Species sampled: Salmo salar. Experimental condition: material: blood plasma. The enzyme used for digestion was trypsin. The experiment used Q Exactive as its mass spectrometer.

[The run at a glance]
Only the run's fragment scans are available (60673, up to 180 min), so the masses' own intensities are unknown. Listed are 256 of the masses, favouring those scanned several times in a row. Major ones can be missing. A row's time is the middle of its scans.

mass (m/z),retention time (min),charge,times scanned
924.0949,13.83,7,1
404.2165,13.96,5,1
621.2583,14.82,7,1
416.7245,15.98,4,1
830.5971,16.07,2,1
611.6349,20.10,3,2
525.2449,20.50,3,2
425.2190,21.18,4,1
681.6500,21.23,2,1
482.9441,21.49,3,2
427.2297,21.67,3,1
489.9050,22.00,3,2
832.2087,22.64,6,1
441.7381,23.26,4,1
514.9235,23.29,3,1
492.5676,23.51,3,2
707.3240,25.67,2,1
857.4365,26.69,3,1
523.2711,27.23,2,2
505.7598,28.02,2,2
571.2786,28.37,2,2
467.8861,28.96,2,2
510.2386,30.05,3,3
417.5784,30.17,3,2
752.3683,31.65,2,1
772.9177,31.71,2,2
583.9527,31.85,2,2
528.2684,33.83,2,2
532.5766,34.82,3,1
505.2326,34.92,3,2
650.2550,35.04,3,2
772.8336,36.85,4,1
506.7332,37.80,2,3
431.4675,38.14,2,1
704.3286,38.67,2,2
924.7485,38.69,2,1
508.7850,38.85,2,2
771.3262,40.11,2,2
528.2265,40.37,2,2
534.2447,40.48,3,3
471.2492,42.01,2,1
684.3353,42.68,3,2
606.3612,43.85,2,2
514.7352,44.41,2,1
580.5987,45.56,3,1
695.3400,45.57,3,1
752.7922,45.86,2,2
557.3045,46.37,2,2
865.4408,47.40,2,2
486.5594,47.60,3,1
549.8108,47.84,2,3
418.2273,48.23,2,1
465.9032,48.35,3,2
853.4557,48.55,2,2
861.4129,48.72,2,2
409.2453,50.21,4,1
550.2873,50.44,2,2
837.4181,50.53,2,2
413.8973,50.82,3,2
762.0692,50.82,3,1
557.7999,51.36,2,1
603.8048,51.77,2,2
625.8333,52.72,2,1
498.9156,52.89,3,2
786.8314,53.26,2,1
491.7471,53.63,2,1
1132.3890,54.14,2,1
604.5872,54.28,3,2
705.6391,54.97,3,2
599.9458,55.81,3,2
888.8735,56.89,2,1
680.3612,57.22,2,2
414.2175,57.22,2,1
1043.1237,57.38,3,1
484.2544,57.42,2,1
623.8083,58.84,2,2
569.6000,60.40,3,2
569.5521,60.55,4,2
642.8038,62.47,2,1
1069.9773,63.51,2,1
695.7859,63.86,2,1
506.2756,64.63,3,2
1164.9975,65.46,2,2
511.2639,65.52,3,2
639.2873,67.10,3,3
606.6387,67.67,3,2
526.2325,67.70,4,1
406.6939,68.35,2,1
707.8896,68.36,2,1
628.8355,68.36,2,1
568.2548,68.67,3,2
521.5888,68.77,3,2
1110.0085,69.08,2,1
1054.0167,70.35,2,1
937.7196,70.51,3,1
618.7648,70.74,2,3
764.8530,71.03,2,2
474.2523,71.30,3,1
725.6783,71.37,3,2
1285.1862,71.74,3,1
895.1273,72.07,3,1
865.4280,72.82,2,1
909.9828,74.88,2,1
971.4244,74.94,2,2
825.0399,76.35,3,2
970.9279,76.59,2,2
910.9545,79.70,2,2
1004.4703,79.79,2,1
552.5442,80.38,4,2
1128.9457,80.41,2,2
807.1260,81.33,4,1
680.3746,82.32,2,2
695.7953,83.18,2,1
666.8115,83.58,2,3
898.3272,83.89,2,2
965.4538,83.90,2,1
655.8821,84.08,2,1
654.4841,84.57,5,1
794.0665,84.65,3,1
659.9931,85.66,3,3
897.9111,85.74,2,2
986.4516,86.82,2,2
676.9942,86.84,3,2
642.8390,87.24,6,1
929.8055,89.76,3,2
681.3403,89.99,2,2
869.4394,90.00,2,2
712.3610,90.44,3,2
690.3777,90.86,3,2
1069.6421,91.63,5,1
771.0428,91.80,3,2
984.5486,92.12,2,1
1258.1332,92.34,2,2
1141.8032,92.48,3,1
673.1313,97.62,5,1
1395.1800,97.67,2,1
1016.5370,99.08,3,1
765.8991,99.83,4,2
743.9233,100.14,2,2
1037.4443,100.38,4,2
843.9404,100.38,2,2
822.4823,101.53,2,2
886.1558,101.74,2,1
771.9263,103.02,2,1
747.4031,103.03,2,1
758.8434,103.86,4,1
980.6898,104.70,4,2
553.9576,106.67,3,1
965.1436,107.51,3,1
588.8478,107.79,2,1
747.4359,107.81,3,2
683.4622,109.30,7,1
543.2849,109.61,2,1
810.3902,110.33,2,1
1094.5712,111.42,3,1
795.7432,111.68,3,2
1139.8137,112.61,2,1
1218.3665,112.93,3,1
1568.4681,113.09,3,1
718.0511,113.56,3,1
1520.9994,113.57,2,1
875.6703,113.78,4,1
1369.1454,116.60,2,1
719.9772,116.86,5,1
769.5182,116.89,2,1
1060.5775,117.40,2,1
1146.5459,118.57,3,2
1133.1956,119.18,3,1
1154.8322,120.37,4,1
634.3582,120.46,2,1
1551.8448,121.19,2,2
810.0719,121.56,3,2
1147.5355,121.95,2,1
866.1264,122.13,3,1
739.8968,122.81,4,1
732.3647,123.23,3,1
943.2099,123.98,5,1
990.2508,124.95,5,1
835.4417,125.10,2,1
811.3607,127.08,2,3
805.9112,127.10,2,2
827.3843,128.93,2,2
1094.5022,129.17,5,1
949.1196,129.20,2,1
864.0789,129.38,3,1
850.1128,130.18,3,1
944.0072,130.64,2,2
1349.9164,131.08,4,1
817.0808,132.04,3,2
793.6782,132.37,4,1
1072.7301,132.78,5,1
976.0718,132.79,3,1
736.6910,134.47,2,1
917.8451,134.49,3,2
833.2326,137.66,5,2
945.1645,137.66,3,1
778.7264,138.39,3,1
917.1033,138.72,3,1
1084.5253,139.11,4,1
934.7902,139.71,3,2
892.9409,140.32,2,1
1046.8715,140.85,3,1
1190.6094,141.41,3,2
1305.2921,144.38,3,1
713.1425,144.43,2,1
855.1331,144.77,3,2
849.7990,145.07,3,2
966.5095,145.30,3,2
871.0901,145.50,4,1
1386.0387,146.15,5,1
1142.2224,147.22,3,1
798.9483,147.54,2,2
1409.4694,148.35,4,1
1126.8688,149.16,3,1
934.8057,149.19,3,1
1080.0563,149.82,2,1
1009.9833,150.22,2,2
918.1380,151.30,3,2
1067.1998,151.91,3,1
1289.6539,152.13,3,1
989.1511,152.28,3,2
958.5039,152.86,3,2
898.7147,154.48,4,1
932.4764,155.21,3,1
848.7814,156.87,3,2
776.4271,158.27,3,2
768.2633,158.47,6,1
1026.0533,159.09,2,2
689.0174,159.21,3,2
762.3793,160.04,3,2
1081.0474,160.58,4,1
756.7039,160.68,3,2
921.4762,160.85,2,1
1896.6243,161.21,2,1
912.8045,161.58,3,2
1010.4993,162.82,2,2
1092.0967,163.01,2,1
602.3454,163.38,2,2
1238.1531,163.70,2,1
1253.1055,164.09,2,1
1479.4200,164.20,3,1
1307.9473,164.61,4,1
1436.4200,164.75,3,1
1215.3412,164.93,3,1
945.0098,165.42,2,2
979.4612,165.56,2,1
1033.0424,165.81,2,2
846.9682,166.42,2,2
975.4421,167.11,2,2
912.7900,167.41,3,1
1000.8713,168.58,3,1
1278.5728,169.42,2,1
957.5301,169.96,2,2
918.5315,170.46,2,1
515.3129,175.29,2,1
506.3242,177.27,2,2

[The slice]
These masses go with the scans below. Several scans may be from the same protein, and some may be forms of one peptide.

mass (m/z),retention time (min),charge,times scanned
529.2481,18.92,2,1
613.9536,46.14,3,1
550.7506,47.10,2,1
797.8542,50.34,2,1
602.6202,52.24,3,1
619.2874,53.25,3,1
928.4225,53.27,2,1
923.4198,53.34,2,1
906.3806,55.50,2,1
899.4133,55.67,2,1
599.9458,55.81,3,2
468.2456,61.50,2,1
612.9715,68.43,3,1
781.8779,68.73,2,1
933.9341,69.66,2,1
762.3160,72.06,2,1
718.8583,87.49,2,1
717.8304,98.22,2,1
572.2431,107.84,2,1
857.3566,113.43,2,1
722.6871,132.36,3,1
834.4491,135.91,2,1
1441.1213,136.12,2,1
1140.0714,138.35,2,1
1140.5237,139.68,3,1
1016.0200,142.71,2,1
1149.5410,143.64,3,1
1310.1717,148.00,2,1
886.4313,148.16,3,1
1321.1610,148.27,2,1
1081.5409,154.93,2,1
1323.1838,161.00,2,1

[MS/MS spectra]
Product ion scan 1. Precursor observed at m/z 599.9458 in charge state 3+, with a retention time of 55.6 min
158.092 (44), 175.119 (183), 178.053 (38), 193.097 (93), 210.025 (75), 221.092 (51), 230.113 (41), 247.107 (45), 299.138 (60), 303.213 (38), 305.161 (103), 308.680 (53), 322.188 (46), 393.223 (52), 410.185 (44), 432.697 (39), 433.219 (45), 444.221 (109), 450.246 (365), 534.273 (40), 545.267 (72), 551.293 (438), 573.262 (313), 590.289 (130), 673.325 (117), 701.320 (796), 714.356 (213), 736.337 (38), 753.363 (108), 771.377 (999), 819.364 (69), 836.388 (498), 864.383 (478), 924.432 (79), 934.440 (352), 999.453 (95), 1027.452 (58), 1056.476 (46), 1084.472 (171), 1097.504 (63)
What each peak is:
* 175.119 = y1
* 322.188 = y2
* 393.223 = y3
* 450.246 = y4
* 551.293 = y5
* 714.356 = y6
* 771.377 = y7
* 934.440 = y8
* 1097.504 = y9
* 158.092 = b3 2+
* 444.221 = b4
* 573.262 = b5
* 701.320 = b6
* 864.383 = b7
* 432.697 = b7 2+
* 1027.452 = b8
* 1084.472 = b9
* 305.161 = y2-NH3
* 433.219 = y4-NH3
* 753.363 = y7-H2O
* 545.267 = a5
* 673.325 = a6
* 836.388 = a7
* 999.453 = a8
* 1056.476 = a9
* 193.097 = int(YG-CO)
* 221.092 = int(YG)
* 230.113 = int(TGA)
Best match: ARSEEQYYGYTGAFR [0.99]

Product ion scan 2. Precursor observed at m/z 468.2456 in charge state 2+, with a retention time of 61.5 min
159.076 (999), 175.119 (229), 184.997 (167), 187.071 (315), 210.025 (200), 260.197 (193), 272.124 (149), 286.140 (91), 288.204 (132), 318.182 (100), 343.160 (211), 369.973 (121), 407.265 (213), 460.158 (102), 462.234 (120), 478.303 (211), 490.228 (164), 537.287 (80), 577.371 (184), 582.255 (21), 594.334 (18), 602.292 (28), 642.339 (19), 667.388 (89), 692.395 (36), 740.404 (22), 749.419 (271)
What each peak is:
* 260.197 = y2
* 407.265 = y3
* 478.303 = y4
* 577.371 = y5
* 692.395 = y6
* 749.419 = y7
* 187.071 = b2
* 159.076 = a2
* 272.124 = int(GDV)
* 286.140 = int(DVA)
* 318.182 = int(VAF)
* 343.160 = int(AGDV)
Best match: DAGDVAFIK [0.99]

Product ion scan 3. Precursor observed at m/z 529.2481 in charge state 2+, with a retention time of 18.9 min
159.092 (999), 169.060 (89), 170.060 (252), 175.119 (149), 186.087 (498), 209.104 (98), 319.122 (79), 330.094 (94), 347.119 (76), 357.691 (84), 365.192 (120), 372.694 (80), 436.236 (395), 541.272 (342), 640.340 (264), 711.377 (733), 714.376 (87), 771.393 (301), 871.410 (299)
What each peak is:
* 541.272 = y5
* 640.340 = y6
* 711.377 = y7
* 871.410 = y8
* 347.119 = b2
* 319.122 = a2
* 209.104 = int(HA)
* 365.192 = int(AVGH)
* 159.092 = W immonium
Best match: WC[Carbamidomethyl]AVGHAEK [0.99]

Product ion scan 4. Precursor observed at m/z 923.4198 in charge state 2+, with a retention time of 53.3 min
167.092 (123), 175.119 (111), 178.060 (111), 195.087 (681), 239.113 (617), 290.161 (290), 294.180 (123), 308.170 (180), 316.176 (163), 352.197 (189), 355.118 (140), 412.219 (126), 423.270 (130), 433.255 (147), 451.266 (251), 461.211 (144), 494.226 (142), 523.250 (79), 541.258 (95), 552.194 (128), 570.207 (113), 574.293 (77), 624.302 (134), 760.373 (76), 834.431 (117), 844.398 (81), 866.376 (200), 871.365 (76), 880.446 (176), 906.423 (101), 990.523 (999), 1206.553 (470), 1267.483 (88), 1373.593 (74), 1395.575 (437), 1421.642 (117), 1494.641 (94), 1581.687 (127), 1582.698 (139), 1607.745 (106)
What each peak is:
* 844.398 = y8
* 1395.575 = y13
* 1494.641 = y14
* 239.113 = b2
* 352.197 = b3
* 451.266 = b4
* 433.255 = b4-H2O
* 423.270 = a4
* 552.194 = int(PESTD[Cation:Na])
Best match: HTIVPESTDGNGPDWAK and a sodium ion in place of a proton (+21.982 Da), position not fixed by the fragments [0.40]

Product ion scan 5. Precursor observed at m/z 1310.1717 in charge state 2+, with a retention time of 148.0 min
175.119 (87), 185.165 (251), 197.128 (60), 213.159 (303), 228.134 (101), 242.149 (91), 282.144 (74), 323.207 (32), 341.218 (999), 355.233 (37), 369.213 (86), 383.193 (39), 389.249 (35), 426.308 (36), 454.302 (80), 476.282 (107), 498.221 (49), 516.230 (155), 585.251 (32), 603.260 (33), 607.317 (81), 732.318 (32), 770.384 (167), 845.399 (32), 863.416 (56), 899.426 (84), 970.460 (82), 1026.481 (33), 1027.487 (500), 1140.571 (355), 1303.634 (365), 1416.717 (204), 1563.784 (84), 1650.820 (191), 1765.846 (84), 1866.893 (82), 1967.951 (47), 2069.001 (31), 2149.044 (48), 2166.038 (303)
What each peak is:
* 175.119 = y1
* 389.249 = y3
* 476.282 = y4
* 607.317 = y5
* 770.384 = y6
* 899.426 = y7
* 970.460 = y8
* 1027.487 = y9
* 1140.571 = y10
* 1303.634 = y11
* 1416.717 = y12
* 1563.784 = y13
* 1650.820 = y14
* 1765.846 = y15
* 1866.893 = y16
* 1967.951 = y17
* 2069.001 = y18
* 2166.038 = y19
* 213.159 = b2
* 341.218 = b3
* 454.302 = b4
* 1026.481 = y18-NH3 2+
* 323.207 = b3-H2O
* 185.165 = a2
* 426.308 = a4
* 228.134 = int(VQ)
* 242.149 = int(QL)
* 516.230 = int(PTTTD)
* 603.260 = int(PTTTDS)
Best match: LVQLPTTTDSFLYLGAEYMSTIR [0.99]

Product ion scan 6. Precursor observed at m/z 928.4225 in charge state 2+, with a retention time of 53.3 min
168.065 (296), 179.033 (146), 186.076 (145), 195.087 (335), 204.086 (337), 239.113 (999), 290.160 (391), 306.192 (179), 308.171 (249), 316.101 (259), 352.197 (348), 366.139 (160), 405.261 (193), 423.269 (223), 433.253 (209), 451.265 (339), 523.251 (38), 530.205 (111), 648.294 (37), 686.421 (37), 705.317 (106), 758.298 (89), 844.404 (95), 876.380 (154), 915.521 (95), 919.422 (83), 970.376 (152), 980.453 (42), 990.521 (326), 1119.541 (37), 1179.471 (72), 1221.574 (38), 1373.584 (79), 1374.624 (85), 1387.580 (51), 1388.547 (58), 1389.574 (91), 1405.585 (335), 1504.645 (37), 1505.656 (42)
What each peak is:
* 648.294 = y5
* 705.317 = y6
* 876.380 = y8
* 1179.471 = y11
* 1405.585 = y13
* 1504.645 = y14
* 239.113 = b2
* 352.197 = b3
* 451.265 = b4
* 980.453 = b9
* 1387.580 = y13-H2O
* 1388.547 = y13-NH3
* 433.253 = b4-H2O
* 423.269 = a4
* 919.422 = prec-H2O 2+
* 530.205 = int(PESTD)
* 1505.656 = y14 M+1
Best match: HTIVPESTDGNGPDW[Dioxidation]AK [0.35]

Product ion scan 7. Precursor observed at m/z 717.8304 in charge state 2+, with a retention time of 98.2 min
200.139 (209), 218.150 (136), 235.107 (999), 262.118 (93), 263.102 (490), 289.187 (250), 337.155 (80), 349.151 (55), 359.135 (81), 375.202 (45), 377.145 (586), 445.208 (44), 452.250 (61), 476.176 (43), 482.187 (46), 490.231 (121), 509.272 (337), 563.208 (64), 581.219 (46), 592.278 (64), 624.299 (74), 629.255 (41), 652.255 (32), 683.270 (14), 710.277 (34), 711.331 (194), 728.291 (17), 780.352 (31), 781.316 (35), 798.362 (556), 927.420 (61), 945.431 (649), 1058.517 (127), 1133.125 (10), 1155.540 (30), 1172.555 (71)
What each peak is:
* 218.150 = y2
* 289.187 = y3
* 452.250 = y4
* 509.272 = y5
* 624.299 = y6
* 711.331 = y7
* 798.362 = y8
* 945.431 = y9
* 1058.517 = y10
* 1172.555 = y11
* 263.102 = b2
* 377.145 = b3
* 490.231 = b4
* 200.139 = y2-H2O
* 780.352 = y8-H2O
* 927.420 = y9-H2O
* 1155.540 = y11-NH3
* 359.135 = b3-H2O
* 235.107 = a2
* 349.151 = a3
* 262.118 = int(FN)
* 375.202 = int(FNL)
Best match: DFNLFSSDGYAAK [0.99]

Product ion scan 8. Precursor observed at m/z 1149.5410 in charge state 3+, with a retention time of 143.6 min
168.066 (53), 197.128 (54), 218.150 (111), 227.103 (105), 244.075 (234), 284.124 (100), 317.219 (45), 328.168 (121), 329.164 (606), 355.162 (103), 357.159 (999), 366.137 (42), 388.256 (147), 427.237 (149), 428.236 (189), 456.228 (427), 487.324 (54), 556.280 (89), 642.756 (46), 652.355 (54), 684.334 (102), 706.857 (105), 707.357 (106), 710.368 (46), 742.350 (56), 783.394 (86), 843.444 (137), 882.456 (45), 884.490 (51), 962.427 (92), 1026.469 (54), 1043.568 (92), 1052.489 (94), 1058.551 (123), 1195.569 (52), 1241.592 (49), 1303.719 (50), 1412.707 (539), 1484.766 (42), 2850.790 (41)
What each peak is:
* 218.150 = y2
* 317.219 = y3
* 388.256 = y4
* 487.324 = y5
* 884.490 = y8
* 1058.551 = y10
* 1412.707 = y14
* 706.857 = y14 2+
* 244.075 = b2
* 357.159 = b3
* 456.228 = b4
* 652.355 = b6
* 783.394 = b7
* 882.456 = b8
* 1241.592 = y12-NH3
* 329.164 = a3
* 428.236 = a4
* 197.128 = int(VP)
* 284.124 = int(PGE)
* 328.168 = int(PVM)
* 355.162 = int(APGE)
* 427.237 = int(VPVM)
* 556.280 = int(PVMVE)
* 707.357 = y14 2+ M+1
Best match: [Delta:H(2)C(2)]-C[Carbamidomethyl]GLVPVMVEQYDADLC[Carbamidomethyl]SAPGEASSYYAVAVAK [0.40]

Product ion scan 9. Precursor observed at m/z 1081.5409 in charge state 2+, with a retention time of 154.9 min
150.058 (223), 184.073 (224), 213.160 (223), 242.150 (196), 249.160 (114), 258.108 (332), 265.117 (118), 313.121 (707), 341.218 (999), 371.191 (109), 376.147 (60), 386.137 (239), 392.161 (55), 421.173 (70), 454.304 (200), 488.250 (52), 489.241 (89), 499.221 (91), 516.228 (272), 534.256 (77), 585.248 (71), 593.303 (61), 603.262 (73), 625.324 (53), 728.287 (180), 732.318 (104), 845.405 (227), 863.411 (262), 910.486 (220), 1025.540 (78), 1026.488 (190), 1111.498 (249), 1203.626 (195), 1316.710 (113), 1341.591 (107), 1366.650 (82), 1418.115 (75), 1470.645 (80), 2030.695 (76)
Compared with scan 5, this peptide measures about 457.26 Da lighter. Shared peaks include that scan's b2, b3 and b4. Shifted by that mass: scan 5's y5 to 150.058 (y1 here), y6 to 313.121 (y2 here).
What each peak is:
* 150.058 = y1
* 313.121 = y2
* 213.160 = b2
* 341.218 = b3
* 454.304 = b4
* 1203.626 = b11
* 1316.710 = b12
* 242.150 = int(LGA)
* 258.108 = int(GAE)
* 371.191 = int(LGAE)
* 421.173 = int(GAEY)
* 516.228 = int(PTTTD)
* 603.262 = int(PTTTDS)
Best match: LVQLPTTTDSFLYLGAEYM [0.90]

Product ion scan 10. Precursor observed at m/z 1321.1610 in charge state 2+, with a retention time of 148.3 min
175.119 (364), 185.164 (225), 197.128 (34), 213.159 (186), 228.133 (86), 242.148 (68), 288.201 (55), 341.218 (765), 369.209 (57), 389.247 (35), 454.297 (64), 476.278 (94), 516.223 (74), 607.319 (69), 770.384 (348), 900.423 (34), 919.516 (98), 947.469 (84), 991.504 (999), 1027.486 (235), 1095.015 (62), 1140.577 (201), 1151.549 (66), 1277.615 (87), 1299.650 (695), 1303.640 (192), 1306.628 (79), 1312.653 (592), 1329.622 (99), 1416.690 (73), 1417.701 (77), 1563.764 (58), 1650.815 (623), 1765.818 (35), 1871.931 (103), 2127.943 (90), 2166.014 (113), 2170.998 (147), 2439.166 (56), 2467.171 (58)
Compared with scan 5, the neutral mass is about 21.98 Da heavier. Shared peaks include that scan's y4, y5, y6, y9, y10, y11, y13 and y14.
What each peak is:
* 175.119 = y1
* 288.201 = y2
* 389.247 = y3
* 476.278 = y4
* 607.319 = y5
* 770.384 = y6
* 1027.486 = y9
* 1140.577 = y10
* 1303.640 = y11
* 1563.764 = y13
* 1650.815 = y14
* 213.159 = b2
* 341.218 = b3
* 454.297 = b4
* 991.504 = b9
* 1871.931 = b17
* 2166.014 = b19
* 2467.171 = b22
* 2170.998 = y19-NH3
* 185.164 = a2
* 1312.653 = prec-NH3 2+
* 228.133 = int(VQ)
* 242.148 = int(QL)
Best match: LVQLPTTTDSFLYLGAEYMSTIR + a sodium ion in place of a proton (+21.982 Da) (site open) [0.90]

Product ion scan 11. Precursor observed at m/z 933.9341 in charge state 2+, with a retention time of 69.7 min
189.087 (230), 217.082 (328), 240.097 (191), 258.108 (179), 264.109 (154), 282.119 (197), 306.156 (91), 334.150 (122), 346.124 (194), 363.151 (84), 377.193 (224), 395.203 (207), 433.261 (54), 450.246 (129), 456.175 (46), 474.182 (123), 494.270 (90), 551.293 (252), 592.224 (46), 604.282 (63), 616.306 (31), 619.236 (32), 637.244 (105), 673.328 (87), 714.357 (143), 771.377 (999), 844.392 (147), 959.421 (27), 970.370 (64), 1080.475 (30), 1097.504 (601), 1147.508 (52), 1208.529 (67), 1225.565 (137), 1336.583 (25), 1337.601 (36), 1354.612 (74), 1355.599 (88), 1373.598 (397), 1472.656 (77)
What each peak is:
* 616.306 = y5
* 673.328 = y6
* 844.392 = y8
* 959.421 = y9
* 1147.508 = y11
* 1373.598 = y13
* 1472.656 = y14
* 282.119 = b2
* 395.203 = b3
* 494.270 = b4
* 1080.475 = b10
* 1355.599 = y13-H2O
* 264.109 = b2-H2O
* 377.193 = b3-H2O
Best match: [Carbamyl]-HTIVPESTDGNGPDWAK [0.85]

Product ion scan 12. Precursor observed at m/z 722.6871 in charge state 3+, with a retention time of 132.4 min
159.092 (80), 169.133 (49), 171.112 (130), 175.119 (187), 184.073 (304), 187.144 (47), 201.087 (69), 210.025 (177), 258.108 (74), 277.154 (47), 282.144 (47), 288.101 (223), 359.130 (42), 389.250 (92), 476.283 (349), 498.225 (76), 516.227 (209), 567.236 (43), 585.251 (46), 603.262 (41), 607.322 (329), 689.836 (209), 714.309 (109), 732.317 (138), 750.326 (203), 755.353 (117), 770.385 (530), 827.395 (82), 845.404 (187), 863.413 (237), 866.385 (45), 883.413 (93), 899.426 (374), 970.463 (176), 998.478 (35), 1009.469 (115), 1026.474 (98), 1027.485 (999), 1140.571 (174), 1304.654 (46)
Against scan 5, the neutral mass is about 453.29 Da lighter. Recurring here: scan 5's y3, y4, y5, y6, y7, y8, y9 and y10.
What each peak is:
* 175.119 = y1
* 389.250 = y3
* 476.283 = y4
* 607.322 = y5
* 770.385 = y6
* 899.426 = y7
* 970.463 = y8
* 1027.485 = y9
* 1140.571 = y10
* 516.227 = b5
* 603.262 = b6
* 750.326 = b7
* 863.413 = b8
* 1026.474 = b9
* 1009.469 = y9-H2O
* 282.144 = b3-H2O
* 585.251 = b6-H2O
* 732.317 = b7-H2O
* 845.404 = b8-H2O
* 171.112 = a2
* 998.478 = a9
* 201.087 = int(AE)
* 258.108 = int(GAE)
* 277.154 = int(LY)
Best match: PTTTDSFLYLGAEYMSTIR [0.99]

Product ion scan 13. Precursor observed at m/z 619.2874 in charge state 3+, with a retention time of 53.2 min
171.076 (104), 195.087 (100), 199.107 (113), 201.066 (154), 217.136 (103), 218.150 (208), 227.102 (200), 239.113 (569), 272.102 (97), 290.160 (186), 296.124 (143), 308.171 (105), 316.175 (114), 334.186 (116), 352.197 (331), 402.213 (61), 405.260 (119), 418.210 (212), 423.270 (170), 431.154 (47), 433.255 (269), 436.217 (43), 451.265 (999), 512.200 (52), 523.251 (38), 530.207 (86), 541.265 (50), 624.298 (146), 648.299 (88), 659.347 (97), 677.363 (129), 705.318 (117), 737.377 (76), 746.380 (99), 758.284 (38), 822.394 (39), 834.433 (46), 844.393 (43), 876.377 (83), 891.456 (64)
What each peak is:
* 218.150 = y2
* 436.217 = y3
* 648.299 = y5
* 705.318 = y6
* 876.377 = y8
* 239.113 = b2
* 352.197 = b3
* 451.265 = b4
* 677.363 = b6
* 418.210 = y3-H2O
* 334.186 = b3-H2O
* 433.255 = b4-H2O
* 659.347 = b6-H2O
* 746.380 = b7-H2O
* 423.270 = a4
* 199.107 = int(PE-CO)
* 227.102 = int(PE)
* 431.154 = int(PDW[Dioxidation])
* 530.207 = int(PESTD)
Best match: HTIVPESTDGNGPDW[Dioxidation]AK [0.90]

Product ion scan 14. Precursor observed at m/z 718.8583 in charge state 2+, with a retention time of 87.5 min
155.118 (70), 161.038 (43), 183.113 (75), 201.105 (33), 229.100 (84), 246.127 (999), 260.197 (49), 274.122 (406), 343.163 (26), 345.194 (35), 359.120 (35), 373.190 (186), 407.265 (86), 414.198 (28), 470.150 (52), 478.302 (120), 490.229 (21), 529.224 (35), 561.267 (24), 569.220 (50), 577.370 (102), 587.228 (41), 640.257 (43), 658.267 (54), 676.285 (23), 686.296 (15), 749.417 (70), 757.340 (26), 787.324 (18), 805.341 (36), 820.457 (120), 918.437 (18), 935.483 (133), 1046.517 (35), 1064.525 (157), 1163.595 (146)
Compared with scan 2, this peptide measures about 501.23 Da heavier. Shared peaks include that scan's y2, y3, y4, y5 and y7.
What each peak is:
* 260.197 = y2
* 407.265 = y3
* 478.302 = y4
* 577.370 = y5
* 749.417 = y7
* 820.457 = y8
* 935.483 = y9
* 1064.525 = y10
* 1163.595 = y11
* 274.122 = b2
* 373.190 = b3
* 1046.517 = y10-H2O
* 246.127 = a2
* 345.194 = a3
* 343.163 = int(AGDV)
* 359.120 = int(DAGD)
Best match: C[Carbamidomethyl]LVEDAGDVAFIK [0.99]

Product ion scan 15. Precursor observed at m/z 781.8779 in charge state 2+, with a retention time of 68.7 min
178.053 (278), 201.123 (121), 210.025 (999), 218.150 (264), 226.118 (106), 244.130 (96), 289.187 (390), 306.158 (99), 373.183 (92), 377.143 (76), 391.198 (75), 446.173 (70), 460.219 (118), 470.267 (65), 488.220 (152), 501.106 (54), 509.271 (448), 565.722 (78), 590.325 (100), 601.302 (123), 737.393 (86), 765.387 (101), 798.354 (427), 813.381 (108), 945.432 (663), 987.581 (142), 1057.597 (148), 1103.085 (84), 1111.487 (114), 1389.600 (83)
Against scan 7, this peptide measures about 128.09 Da heavier. Recurring here: that scan's y2, y3, y5, y8 and y9. Moved by the same mass: scan 7's b2 to 391.198 (b3 here).
What each peak is:
* 218.150 = y2
* 289.187 = y3
* 509.271 = y5
* 798.354 = y8
* 945.432 = y9
* 244.130 = b2
* 391.198 = b3
* 765.387 = b6
* 1111.487 = b10
* 201.123 = y2-NH3
* 226.118 = b2-H2O
* 373.183 = b3-H2O
* 488.220 = b4-NH3
* 601.302 = b5-NH3
* 737.393 = a6
* 377.143 = int(DFN)
Best match: KDFNLFSSDGYAAK [0.99]

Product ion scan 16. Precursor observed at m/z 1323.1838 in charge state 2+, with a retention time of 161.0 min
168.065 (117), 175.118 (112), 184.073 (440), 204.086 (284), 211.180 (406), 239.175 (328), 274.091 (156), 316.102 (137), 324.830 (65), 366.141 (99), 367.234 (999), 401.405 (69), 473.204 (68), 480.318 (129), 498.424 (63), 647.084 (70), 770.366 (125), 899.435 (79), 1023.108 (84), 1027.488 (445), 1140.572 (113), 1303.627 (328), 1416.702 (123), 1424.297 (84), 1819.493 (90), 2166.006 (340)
What each peak is:
* 175.118 = y1
* 899.435 = y7
* 1027.488 = y9
* 1140.572 = y10
* 1303.627 = y11
* 1416.702 = y12
* 239.175 = b2
* 367.234 = b3
* 480.318 = b4
* 211.180 = a2
Best match: [Delta:H(2)C(2)]-LVQLPTTTDSFLYLGAEYMSTIR [0.40]

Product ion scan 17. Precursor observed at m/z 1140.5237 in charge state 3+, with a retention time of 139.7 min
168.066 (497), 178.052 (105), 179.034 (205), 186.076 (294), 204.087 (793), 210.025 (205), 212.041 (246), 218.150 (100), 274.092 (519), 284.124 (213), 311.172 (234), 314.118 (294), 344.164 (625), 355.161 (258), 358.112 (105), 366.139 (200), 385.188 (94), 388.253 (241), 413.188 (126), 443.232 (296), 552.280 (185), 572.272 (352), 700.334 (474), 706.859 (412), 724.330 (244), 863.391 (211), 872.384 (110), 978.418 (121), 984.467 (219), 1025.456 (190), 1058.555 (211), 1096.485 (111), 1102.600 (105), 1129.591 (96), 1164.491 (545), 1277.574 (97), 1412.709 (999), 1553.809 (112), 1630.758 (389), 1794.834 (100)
What each peak is:
* 218.150 = y2
* 388.253 = y4
* 1058.555 = y10
* 1129.591 = y11
* 1412.709 = y14
* 706.859 = y14 2+
* 314.118 = b3
* 413.188 = b4
* 385.188 = a4
* 284.124 = int(PGE)
* 344.164 = int(PVM[Oxidation])
* 355.161 = int(APGE)
* 443.232 = int(VPVM[Oxidation])
* 700.334 = int(PVM[Oxidation]VEQ)
Best match: C[Pyro-carbamidomethyl]GLVPVM[Oxidation]VEQYDADLC[Carbamidomethyl]SAPGEASSYYAVAVAK [0.35]

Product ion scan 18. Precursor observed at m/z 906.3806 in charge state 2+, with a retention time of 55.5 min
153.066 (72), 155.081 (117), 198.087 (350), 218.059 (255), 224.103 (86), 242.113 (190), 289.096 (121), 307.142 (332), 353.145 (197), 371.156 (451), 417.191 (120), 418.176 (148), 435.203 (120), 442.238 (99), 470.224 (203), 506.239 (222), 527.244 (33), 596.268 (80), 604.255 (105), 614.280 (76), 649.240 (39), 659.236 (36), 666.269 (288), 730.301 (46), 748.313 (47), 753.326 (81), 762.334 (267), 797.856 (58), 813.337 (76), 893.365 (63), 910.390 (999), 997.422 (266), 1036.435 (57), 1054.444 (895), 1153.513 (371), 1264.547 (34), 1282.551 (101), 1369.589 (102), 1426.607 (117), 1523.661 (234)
What each peak is:
* 307.142 = y2
* 435.203 = y3
* 506.239 = y4
* 666.269 = y5
* 813.337 = y6
* 910.390 = y7
* 997.422 = y8
* 1054.444 = y9
* 1153.513 = y10
* 1282.551 = y11
* 1369.589 = y12
* 1426.607 = y13
* 1523.661 = y14
* 762.334 = y14 2+
* 797.856 = y15 2+
* 218.059 = b2
* 289.096 = b3
* 417.191 = y3-H2O
* 418.176 = y3-NH3
* 649.240 = y5-NH3
* 893.365 = y7-NH3
* 1036.435 = y9-H2O
* 1264.547 = y11-H2O
* 753.326 = y14-H2O 2+
* 155.081 = int(PG)
* 224.103 = int(PGS-H2O)
* 242.113 = int(PGS)
* 371.156 = int(PGSE)
* 470.224 = int(PGSEV)
* 527.244 = int(PGSEVG)
* 604.255 = int(PFC[Carbamidomethyl]AQ)
Best match: GC[Carbamidomethyl]APGSEVGSPFC[Carbamidomethyl]AQC[Carbamidomethyl]K [0.99]

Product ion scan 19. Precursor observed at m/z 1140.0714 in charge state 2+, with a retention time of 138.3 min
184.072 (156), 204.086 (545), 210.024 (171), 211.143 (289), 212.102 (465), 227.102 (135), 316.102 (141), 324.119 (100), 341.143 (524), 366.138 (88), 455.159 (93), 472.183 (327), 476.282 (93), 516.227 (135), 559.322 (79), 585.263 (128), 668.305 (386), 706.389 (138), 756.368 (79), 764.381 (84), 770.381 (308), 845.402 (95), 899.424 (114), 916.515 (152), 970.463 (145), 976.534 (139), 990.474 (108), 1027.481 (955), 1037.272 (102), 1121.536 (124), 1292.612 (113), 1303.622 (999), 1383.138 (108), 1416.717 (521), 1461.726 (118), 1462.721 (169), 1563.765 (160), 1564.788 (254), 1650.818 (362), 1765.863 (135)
Compared with scan 12, the neutral mass is about 113.09 Da heavier. The peaks in common include that scan's y4, y6, y7, y8 and y9.
What each peak is:
* 476.282 = y4
* 770.381 = y6
* 899.424 = y7
* 970.463 = y8
* 1027.481 = y9
* 1303.622 = y11
* 1416.717 = y12
* 1563.765 = y13
* 1650.818 = y14
* 1765.863 = y15
* 211.143 = b2
* 845.402 = b8-H2O
* 1121.536 = b10-H2O
* 516.227 = int(PTTTD)
Best match: LPTTTDSFLYLGAEYMSTIR [0.99]

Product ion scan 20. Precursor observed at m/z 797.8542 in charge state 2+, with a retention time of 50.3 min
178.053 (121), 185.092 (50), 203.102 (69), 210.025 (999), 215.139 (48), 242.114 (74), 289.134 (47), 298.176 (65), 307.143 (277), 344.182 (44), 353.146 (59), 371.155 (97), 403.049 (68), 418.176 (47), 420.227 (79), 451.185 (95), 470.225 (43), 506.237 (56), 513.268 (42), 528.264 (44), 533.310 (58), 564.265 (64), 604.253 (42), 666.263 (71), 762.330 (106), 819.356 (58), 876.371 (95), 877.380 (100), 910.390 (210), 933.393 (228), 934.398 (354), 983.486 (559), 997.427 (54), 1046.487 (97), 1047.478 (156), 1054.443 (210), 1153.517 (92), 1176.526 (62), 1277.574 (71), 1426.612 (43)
Relative to scan 18, the neutral mass is about 217.05 Da lighter. The peaks in common include that scan's y4, y5, y7, y8, y9, y10, y13 and y14 2+.
What each peak is:
* 307.143 = y2
* 506.237 = y4
* 666.263 = y5
* 910.390 = y7
* 997.427 = y8
* 1054.443 = y9
* 1153.517 = y10
* 1426.612 = y13
* 762.330 = y14 2+
* 289.134 = y2-H2O
* 418.176 = y3-NH3
* 242.114 = int(PGS)
* 371.155 = int(PGSE)
* 470.225 = int(PGSEV)
* 604.253 = int(PFC[Carbamidomethyl]AQ)
Best match: APGSEVGSPFC[Carbamidomethyl]AQC[Carbamidomethyl]K [0.99]

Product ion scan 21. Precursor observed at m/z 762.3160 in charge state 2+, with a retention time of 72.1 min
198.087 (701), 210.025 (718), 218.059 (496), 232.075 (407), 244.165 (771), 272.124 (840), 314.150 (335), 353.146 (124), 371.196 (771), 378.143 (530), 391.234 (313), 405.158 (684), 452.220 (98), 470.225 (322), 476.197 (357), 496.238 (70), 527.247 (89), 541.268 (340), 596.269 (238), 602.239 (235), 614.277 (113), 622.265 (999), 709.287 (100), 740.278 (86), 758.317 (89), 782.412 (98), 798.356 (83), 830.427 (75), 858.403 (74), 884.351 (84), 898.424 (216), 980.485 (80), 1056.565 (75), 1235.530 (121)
Relative to scan 18, the neutral mass is about 288.13 Da lighter. Recurring here: that scan's b2. Shifted by that mass: scan 18's y5 to 378.143 (y3 here), y7 to 622.265 (y5 here), y8 to 709.287 (y6 here), y14 to 1235.530 (y12 here).
What each peak is:
* 378.143 = y3
* 622.265 = y5
* 709.287 = y6
* 1235.530 = y12
* 218.059 = b2
* 758.317 = b8
* 884.351 = b10-H2O
* 405.158 = int(PFC[Carbamidomethyl])
* 470.225 = int(PGSEV)
* 476.197 = int(PFC[Carbamidomethyl]A)
* 527.247 = int(PGSEVG)
Best match: GC[Carbamidomethyl]APGSEVGSPFC[Carbamidomethyl]AQ [0.90]

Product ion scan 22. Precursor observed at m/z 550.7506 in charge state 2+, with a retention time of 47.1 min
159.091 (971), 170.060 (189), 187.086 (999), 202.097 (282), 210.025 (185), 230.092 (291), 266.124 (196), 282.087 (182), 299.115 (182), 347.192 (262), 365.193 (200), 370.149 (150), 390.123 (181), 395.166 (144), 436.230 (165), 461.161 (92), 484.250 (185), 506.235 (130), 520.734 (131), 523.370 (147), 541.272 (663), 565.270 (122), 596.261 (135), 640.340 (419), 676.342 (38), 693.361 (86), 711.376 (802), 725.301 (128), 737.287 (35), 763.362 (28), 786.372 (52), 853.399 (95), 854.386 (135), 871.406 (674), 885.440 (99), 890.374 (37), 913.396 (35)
Compared with scan 3, the neutral mass is about 43.00 Da heavier. Recurring here: that scan's y5, y6, y7 and y8. Shifted by that mass: scan 3's b2 to 390.123.
What each peak is:
* 347.192 = y3
* 484.250 = y4
* 541.272 = y5
* 640.340 = y6
* 711.376 = y7
* 871.406 = y8
* 230.092 = b1
* 390.123 = b2
* 461.161 = b3
* 693.361 = y7-H2O
* 853.399 = y8-H2O
* 854.386 = y8-NH3
* 202.097 = a1
* 266.124 = int(GHA)
* 365.193 = int(AVGH)
* 395.166 = int(GHAE)
* 159.091 = W immonium
Best match: [Carbamyl]-WC[Carbamidomethyl]AVGHAEK [0.85]

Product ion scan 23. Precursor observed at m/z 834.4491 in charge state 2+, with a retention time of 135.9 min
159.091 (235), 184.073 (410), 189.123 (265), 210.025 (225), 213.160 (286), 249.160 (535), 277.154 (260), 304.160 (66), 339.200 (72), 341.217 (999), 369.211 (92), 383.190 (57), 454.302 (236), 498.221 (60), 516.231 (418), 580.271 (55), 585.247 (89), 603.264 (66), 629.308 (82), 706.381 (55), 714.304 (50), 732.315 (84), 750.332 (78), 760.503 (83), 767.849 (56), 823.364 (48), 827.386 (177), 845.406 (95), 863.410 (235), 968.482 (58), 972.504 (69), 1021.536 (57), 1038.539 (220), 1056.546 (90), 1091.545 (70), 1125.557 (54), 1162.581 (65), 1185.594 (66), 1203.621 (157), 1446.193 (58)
Compared with scan 9, the neutral mass is about 494.18 Da lighter. Shared peaks include that scan's b2, b3, b4 and b11.
What each peak is:
* 189.123 = y2
* 213.160 = b2
* 341.217 = b3
* 454.302 = b4
* 1056.546 = b10
* 1203.621 = b11
* 1038.539 = b10-H2O
* 339.200 = int(QLP)
* 516.231 = int(PTTTD)
* 603.264 = int(PTTTDS)
Best match: LVQLPTTTDSFLYLG [0.90]

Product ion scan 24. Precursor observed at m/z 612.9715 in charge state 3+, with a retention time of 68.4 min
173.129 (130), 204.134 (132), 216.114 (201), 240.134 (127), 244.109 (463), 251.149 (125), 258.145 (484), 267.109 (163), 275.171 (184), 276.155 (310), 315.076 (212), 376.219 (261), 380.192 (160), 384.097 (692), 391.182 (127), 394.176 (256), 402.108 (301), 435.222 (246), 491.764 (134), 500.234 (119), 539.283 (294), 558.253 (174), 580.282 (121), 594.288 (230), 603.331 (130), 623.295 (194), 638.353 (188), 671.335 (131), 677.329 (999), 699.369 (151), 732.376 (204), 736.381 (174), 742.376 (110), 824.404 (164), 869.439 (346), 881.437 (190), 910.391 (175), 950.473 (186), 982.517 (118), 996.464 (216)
What each peak is:
* 204.134 = y2
* 275.171 = y3
* 376.219 = y4
* 539.283 = y5
* 638.353 = y6
* 881.437 = y9
* 996.464 = y10
* 244.109 = b4 2+
* 558.253 = b5
* 671.335 = b6
* 742.376 = b7
* 258.145 = y3-NH3
* 435.222 = int(VYTA)
Best match: [Carbamyl]-KEADAIAVDGGEVYTAGK [0.70]; else K[Carbamyl]EADAIAVDGGEVYTAGK [0.10]
The doubt is over which residue is modified.

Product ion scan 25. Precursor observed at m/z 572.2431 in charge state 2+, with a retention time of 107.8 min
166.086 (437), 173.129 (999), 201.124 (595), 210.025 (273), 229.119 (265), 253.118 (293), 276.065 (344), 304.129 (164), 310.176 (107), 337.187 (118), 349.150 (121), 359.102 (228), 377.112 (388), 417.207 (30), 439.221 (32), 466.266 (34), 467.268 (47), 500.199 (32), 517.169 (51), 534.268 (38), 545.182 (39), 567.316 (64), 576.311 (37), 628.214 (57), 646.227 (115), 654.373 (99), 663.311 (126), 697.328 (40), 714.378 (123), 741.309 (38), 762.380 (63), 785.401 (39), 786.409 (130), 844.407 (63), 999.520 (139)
What each peak is:
* 166.086 = y1
* 253.118 = y2
* 276.065 = b2
* 377.112 = b3
* 349.150 = y3-H2O
* 359.102 = b3-H2O
* 545.182 = b4-H2O
* 646.227 = b5-H2O
Best match: C[Carbamidomethyl]DTWTINSF [0.98]

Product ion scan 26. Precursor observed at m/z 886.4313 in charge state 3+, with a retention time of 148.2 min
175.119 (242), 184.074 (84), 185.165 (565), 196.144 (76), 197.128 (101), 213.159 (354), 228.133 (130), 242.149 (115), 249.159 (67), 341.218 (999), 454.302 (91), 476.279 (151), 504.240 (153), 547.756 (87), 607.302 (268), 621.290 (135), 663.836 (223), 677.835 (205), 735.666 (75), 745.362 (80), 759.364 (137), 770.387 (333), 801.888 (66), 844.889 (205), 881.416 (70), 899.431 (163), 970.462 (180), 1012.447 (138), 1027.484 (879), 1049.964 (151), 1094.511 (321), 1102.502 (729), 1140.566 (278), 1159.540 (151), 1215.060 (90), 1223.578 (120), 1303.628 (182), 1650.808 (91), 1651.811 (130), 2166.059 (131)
Against scan 5, this peptide measures about 37.94 Da heavier. The peaks in common include scan 5's y4, y6, y7, y8, y9, y10, y11 and y14.
What each peak is:
* 175.119 = y1
* 476.279 = y4
* 770.387 = y6
* 899.431 = y7
* 970.462 = y8
* 1027.484 = y9
* 1140.566 = y10
* 1303.628 = y11
* 1650.808 = y14
* 1102.502 = y19 2+
* 213.159 = b2
* 341.218 = b3
* 454.302 = b4
* 1094.511 = b10
* 881.416 = y7-H2O
* 1223.578 = b11-H2O
* 185.165 = a2
* 228.133 = int(VQ)
* 242.149 = int(QL)
* 1651.811 = y14 M+1
Best match: LVQLPTTTDSFLYLGAEYMSTIR plus a calcium ion in place of two protons (+37.947 Da), site not determined [0.90]

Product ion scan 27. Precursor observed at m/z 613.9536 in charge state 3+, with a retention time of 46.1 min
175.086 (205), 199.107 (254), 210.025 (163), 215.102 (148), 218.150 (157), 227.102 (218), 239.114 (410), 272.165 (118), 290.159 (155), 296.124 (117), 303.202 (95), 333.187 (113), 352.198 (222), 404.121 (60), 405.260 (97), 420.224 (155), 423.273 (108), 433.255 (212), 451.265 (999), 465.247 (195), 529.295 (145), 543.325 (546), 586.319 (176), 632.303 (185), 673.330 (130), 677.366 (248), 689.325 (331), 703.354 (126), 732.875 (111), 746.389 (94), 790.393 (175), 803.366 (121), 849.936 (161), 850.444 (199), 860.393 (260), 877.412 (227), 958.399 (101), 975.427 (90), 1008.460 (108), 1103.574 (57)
Compared with scan 13, the neutral mass is about 16.00 Da lighter. Shared peaks include that scan's b2, b3, b4, b6 and y2. Moved by the same mass: that scan's y3 to 420.224, y5 to 632.303, y6 to 689.325, y8 to 860.393.
What each peak is:
* 218.150 = y2
* 420.224 = y3
* 632.303 = y5
* 689.325 = y6
* 803.366 = y7
* 860.393 = y8
* 975.427 = y9
* 239.114 = b2
* 352.198 = b3
* 451.265 = b4
* 677.366 = b6
* 958.399 = y9-NH3
* 433.255 = b4-H2O
* 746.389 = b7-H2O
* 423.273 = a4
* 199.107 = int(PE-CO)
* 227.102 = int(PE)
Best match: HTIVPESTDGNGPDW[Oxidation]AK [0.75]

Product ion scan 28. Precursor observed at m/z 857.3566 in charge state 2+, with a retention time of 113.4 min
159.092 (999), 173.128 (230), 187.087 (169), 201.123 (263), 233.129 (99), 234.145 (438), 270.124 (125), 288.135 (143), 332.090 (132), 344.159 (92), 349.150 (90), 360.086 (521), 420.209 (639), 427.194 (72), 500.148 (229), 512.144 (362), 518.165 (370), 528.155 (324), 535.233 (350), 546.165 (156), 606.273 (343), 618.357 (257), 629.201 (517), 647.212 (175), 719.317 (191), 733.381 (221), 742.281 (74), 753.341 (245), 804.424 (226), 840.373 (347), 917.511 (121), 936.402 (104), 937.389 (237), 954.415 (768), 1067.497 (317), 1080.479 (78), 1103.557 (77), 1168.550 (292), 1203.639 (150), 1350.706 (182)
What each peak is:
* 234.145 = y2
* 420.209 = y4
* 535.233 = y5
* 606.273 = y6
* 753.341 = y7
* 840.373 = y8
* 954.415 = y9
* 1067.497 = y10
* 1168.550 = y11
* 360.086 = b3
* 546.165 = b4
* 647.212 = b5
* 936.402 = y9-H2O
* 937.389 = y9-NH3
* 528.155 = b4-H2O
* 629.201 = b5-H2O
* 742.281 = b6-H2O
* 332.090 = a3
* 270.124 = int(TW-H2O)
* 288.135 = int(TW)
* 349.150 = int(NSF)
* 159.092 = W immonium
Best match: C[Pyro-carbamidomethyl]DTWTINSFADGESK [0.70]

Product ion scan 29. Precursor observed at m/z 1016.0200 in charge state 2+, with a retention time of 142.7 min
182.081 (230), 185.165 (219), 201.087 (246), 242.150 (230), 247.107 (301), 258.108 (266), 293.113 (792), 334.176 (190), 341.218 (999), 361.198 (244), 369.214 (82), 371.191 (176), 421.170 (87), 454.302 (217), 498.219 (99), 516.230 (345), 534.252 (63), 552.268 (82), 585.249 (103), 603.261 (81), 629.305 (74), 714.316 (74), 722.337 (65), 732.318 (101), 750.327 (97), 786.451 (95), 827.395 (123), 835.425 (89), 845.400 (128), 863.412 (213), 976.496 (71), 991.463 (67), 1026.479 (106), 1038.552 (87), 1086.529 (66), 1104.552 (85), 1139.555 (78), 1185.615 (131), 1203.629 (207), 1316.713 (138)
Relative to scan 9, this peptide measures about 131.04 Da lighter. Shared peaks include scan 9's b3, b4, b11 and b12. Shifted by that mass: scan 9's y2 to 182.081 (y1 here).
What each peak is:
* 182.081 = y1
* 552.268 = y5
* 341.218 = b3
* 454.302 = b4
* 1203.629 = b11
* 1316.713 = b12
* 293.113 = y2-H2O
* 421.170 = y4-H2O
* 534.252 = y5-H2O
* 1038.552 = b10-H2O
* 1185.615 = b11-H2O
* 185.165 = a2
* 201.087 = int(AE)
* 242.150 = int(QL)
* 258.108 = int(GAE)
* 334.176 = int(YLG)
* 371.191 = int(LGAE)
* 516.230 = int(PTTTD)
* 603.261 = int(PTTTDS)
Best match: LVQLPTTTDSFLYLGAEY [0.90]

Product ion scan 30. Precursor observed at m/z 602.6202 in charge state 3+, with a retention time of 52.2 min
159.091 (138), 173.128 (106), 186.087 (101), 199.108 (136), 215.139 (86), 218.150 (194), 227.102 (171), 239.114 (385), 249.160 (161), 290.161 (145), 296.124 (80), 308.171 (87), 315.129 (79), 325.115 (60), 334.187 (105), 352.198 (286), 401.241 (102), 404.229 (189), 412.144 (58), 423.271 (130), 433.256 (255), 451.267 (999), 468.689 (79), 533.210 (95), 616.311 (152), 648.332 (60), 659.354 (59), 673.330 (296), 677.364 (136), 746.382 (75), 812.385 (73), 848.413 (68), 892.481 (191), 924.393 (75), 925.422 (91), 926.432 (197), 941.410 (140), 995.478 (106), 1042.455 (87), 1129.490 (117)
Against scan 13, this peptide measures about 50.00 Da lighter. Shared peaks include that scan's b2, b3, b4, b6 and y2.
What each peak is:
* 218.150 = y2
* 404.229 = y3
* 616.311 = y5
* 673.330 = y6
* 941.410 = y9
* 1042.455 = y10
* 1129.490 = y11
* 239.114 = b2
* 352.198 = b3
* 451.267 = b4
* 677.364 = b6
* 924.393 = y9-NH3
* 334.187 = b3-H2O
* 433.256 = b4-H2O
* 659.354 = b6-H2O
* 746.382 = b7-H2O
* 423.271 = a4
* 199.108 = int(PE-CO)
* 215.139 = int(TI)
* 227.102 = int(PE)
* 159.091 = W immonium
Best match: HTIVPESTD[Dehydrated]GNGPDWAK [0.85]

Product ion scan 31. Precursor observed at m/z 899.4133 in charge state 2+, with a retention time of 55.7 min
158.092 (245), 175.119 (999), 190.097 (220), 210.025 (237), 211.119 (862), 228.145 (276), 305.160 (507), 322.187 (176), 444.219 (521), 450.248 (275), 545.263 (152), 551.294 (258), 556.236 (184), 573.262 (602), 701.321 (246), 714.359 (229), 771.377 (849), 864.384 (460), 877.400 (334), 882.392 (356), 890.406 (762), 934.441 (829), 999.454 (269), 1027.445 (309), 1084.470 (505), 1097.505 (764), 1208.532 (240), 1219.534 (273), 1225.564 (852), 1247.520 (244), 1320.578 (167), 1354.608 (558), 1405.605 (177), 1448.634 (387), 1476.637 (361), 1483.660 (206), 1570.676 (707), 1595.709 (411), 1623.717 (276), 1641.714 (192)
Same neutral mass as scan 1, in a different charge state and at about the same time. Shared peaks include scan 1's y1, y2, y4, y5, y6, y7, y8 and y9.
What each peak is:
* 175.119 = y1
* 322.187 = y2
* 450.248 = y4
* 551.294 = y5
* 714.359 = y6
* 771.377 = y7
* 934.441 = y8
* 1097.505 = y9
* 1225.564 = y10
* 1354.608 = y11
* 1483.660 = y12
* 1570.676 = y13
* 228.145 = b2
* 444.219 = b4
* 573.262 = b5
* 701.321 = b6
* 864.384 = b7
* 1027.445 = b8
* 1084.470 = b9
* 1247.520 = b10
* 1405.605 = b12
* 1476.637 = b13
* 1623.717 = b14
* 158.092 = y1-NH3
* 305.160 = y2-NH3
* 1208.532 = y10-NH3
* 211.119 = b2-NH3
* 556.236 = b5-NH3
* 545.263 = a5
* 999.454 = a8
* 1219.534 = a10
* 1448.634 = a13
* 1595.709 = a14
* 890.406 = prec-H2O 2+
Best match: ARSEEQYYGYTGAFR [0.99]

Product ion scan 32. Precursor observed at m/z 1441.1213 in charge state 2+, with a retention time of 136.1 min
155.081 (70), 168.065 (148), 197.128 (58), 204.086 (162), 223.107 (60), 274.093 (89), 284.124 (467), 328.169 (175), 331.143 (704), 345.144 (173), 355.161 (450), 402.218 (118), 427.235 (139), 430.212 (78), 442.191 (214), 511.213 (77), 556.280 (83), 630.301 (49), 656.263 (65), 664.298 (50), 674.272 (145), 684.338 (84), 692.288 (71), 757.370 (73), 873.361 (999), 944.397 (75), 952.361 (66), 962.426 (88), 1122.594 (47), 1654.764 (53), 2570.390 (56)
What each peak is:
* 345.144 = y2
* 873.361 = y8
* 944.397 = y9
* 331.143 = b3
* 430.212 = b4
* 757.370 = b7
* 402.218 = a4
* 155.081 = int(PG)
* 197.128 = int(VP)
* 284.124 = int(PGE)
* 328.169 = int(PVM)
* 355.161 = int(APGE)
* 427.235 = int(VPVM)
* 442.191 = int(PGEAS)
* 556.280 = int(PVMVE)
* 684.338 = int(PVMVEQ)
Best match: C[Carbamidomethyl]GLVPVMVEQYDADLC[Carbamidomethyl]SAPGEASSYY [0.60]

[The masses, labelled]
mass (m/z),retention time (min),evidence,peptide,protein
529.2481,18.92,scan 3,WC[Carbamidomethyl]AVGHAEK,tf1 (or a close relative)
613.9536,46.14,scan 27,HTIVPESTDGNGPDW[Oxidation]AK (uncertain),"tf1 (or a close relative), if the peptide is right"
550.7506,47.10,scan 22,[Carbamyl]-WC[Carbamidomethyl]AVGHAEK,tf1 (or a close relative)
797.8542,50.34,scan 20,APGSEVGSPFC[Carbamidomethyl]AQC[Carbamidomethyl]K,tf1 (or a close relative)
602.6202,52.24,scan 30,HTIVPESTD[Dehydrated]GNGPDWAK,tf1 (or a close relative)
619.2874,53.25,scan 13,HTIVPESTDGNGPDW[Dioxidation]AK,tf1 (or a close relative)
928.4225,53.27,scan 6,HTIVPESTDGNGPDW[Dioxidation]AK (only a guess),"tf1 (or a close relative), if the peptide is right"
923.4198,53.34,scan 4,HTIVPESTDGNGPDWAK with a sodium ion in place of a proton (+21.982 Da) (unlocalised) (only a guess),"tf1 (or a close relative), if the peptide is right"
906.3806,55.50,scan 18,GC[Carbamidomethyl]APGSEVGSPFC[Carbamidomethyl]AQC[Carbamidomethyl]K,tf1 (or a close relative)
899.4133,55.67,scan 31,ARSEEQYYGYTGAFR,tf1 (or a close relative)
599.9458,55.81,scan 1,ARSEEQYYGYTGAFR,tf1 (or a close relative)
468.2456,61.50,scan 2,DAGDVAFIK,tf1 (or a close relative)
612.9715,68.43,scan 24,[Carbamyl]-KEADAIAVDGGEVYTAGK (site uncertain),tf1 (or a close relative)
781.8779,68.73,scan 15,KDFNLFSSDGYAAK,tf1 (or a close relative)
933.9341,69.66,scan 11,[Carbamyl]-HTIVPESTDGNGPDWAK,tf1 (or a close relative)
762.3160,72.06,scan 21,GC[Carbamidomethyl]APGSEVGSPFC[Carbamidomethyl]AQ,tf1 (or a close relative)
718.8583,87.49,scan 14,C[Carbamidomethyl]LVEDAGDVAFIK,tf1 (or a close relative)
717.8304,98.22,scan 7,DFNLFSSDGYAAK,tf1 (or a close relative)
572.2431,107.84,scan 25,C[Carbamidomethyl]DTWTINSF,tf1 (or a close relative)
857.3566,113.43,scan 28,C[Pyro-carbamidomethyl]DTWTINSFADGESK (uncertain),"tf1 (or a close relative), if the peptide is right"
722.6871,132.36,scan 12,PTTTDSFLYLGAEYMSTIR,tf1 (or a close relative)
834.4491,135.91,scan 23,LVQLPTTTDSFLYLG,tf1 (or a close relative)
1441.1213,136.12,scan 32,C[Carbamidomethyl]GLVPVMVEQYDADLC[Carbamidomethyl]SAPGEASSYY (uncertain),"tf1 (or a close relative), if the peptide is right"
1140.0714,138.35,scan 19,LPTTTDSFLYLGAEYMSTIR,tf1 (or a close relative)
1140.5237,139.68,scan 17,C[Pyro-carbamidomethyl]GLVPVM[Oxidation]VEQYDADLC[Carbamidomethyl]SAPGEASSYYAVAVAK (only a guess),"tf1 (or a close relative), if the peptide is right"
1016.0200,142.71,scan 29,LVQLPTTTDSFLYLGAEY,tf1 (or a close relative)
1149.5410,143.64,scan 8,[Delta:H(2)C(2)]-C[Carbamidomethyl]GLVPVMVEQYDADLC[Carbamidomethyl]SAPGEASSYYAVAVAK (only a guess),"tf1 (or a close relative), if the peptide is right"
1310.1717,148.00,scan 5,LVQLPTTTDSFLYLGAEYMSTIR,tf1 (or a close relative)
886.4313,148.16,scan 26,"LVQLPTTTDSFLYLGAEYMSTIR and a calcium ion in place of two protons (+37.947 Da), position not fixed by the fragments",tf1 (or a close relative)
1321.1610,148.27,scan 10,"LVQLPTTTDSFLYLGAEYMSTIR and a sodium ion in place of a proton (+21.982 Da), position not fixed by the fragments",tf1 (or a close relative)
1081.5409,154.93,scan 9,LVQLPTTTDSFLYLGAEYM,tf1 (or a close relative)
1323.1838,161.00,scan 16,[Delta:H(2)C(2)]-LVQLPTTTDSFLYLGAEYMSTIR (only a guess),"tf1 (or a close relative), if the peptide is right"

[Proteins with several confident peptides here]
- Scans 1, 2, 3, 5, 7, 9, 10, 11, 12, 13, 14, 15, 18, 19, 20, 21, 22, 23, 24, 25, 26, 29, 30 and 31: 18 peptides of Serotransferrin-1 (tf1, P80426). These scans cover residues 279-292, 303-325, 342-350, 353-361, 386-403, 484-500 and 514-558 of its 690 residues. Each could also come from a close relative. Scans 4, 6, 8, 16, 17, 27, 28 and 32 may belong here too.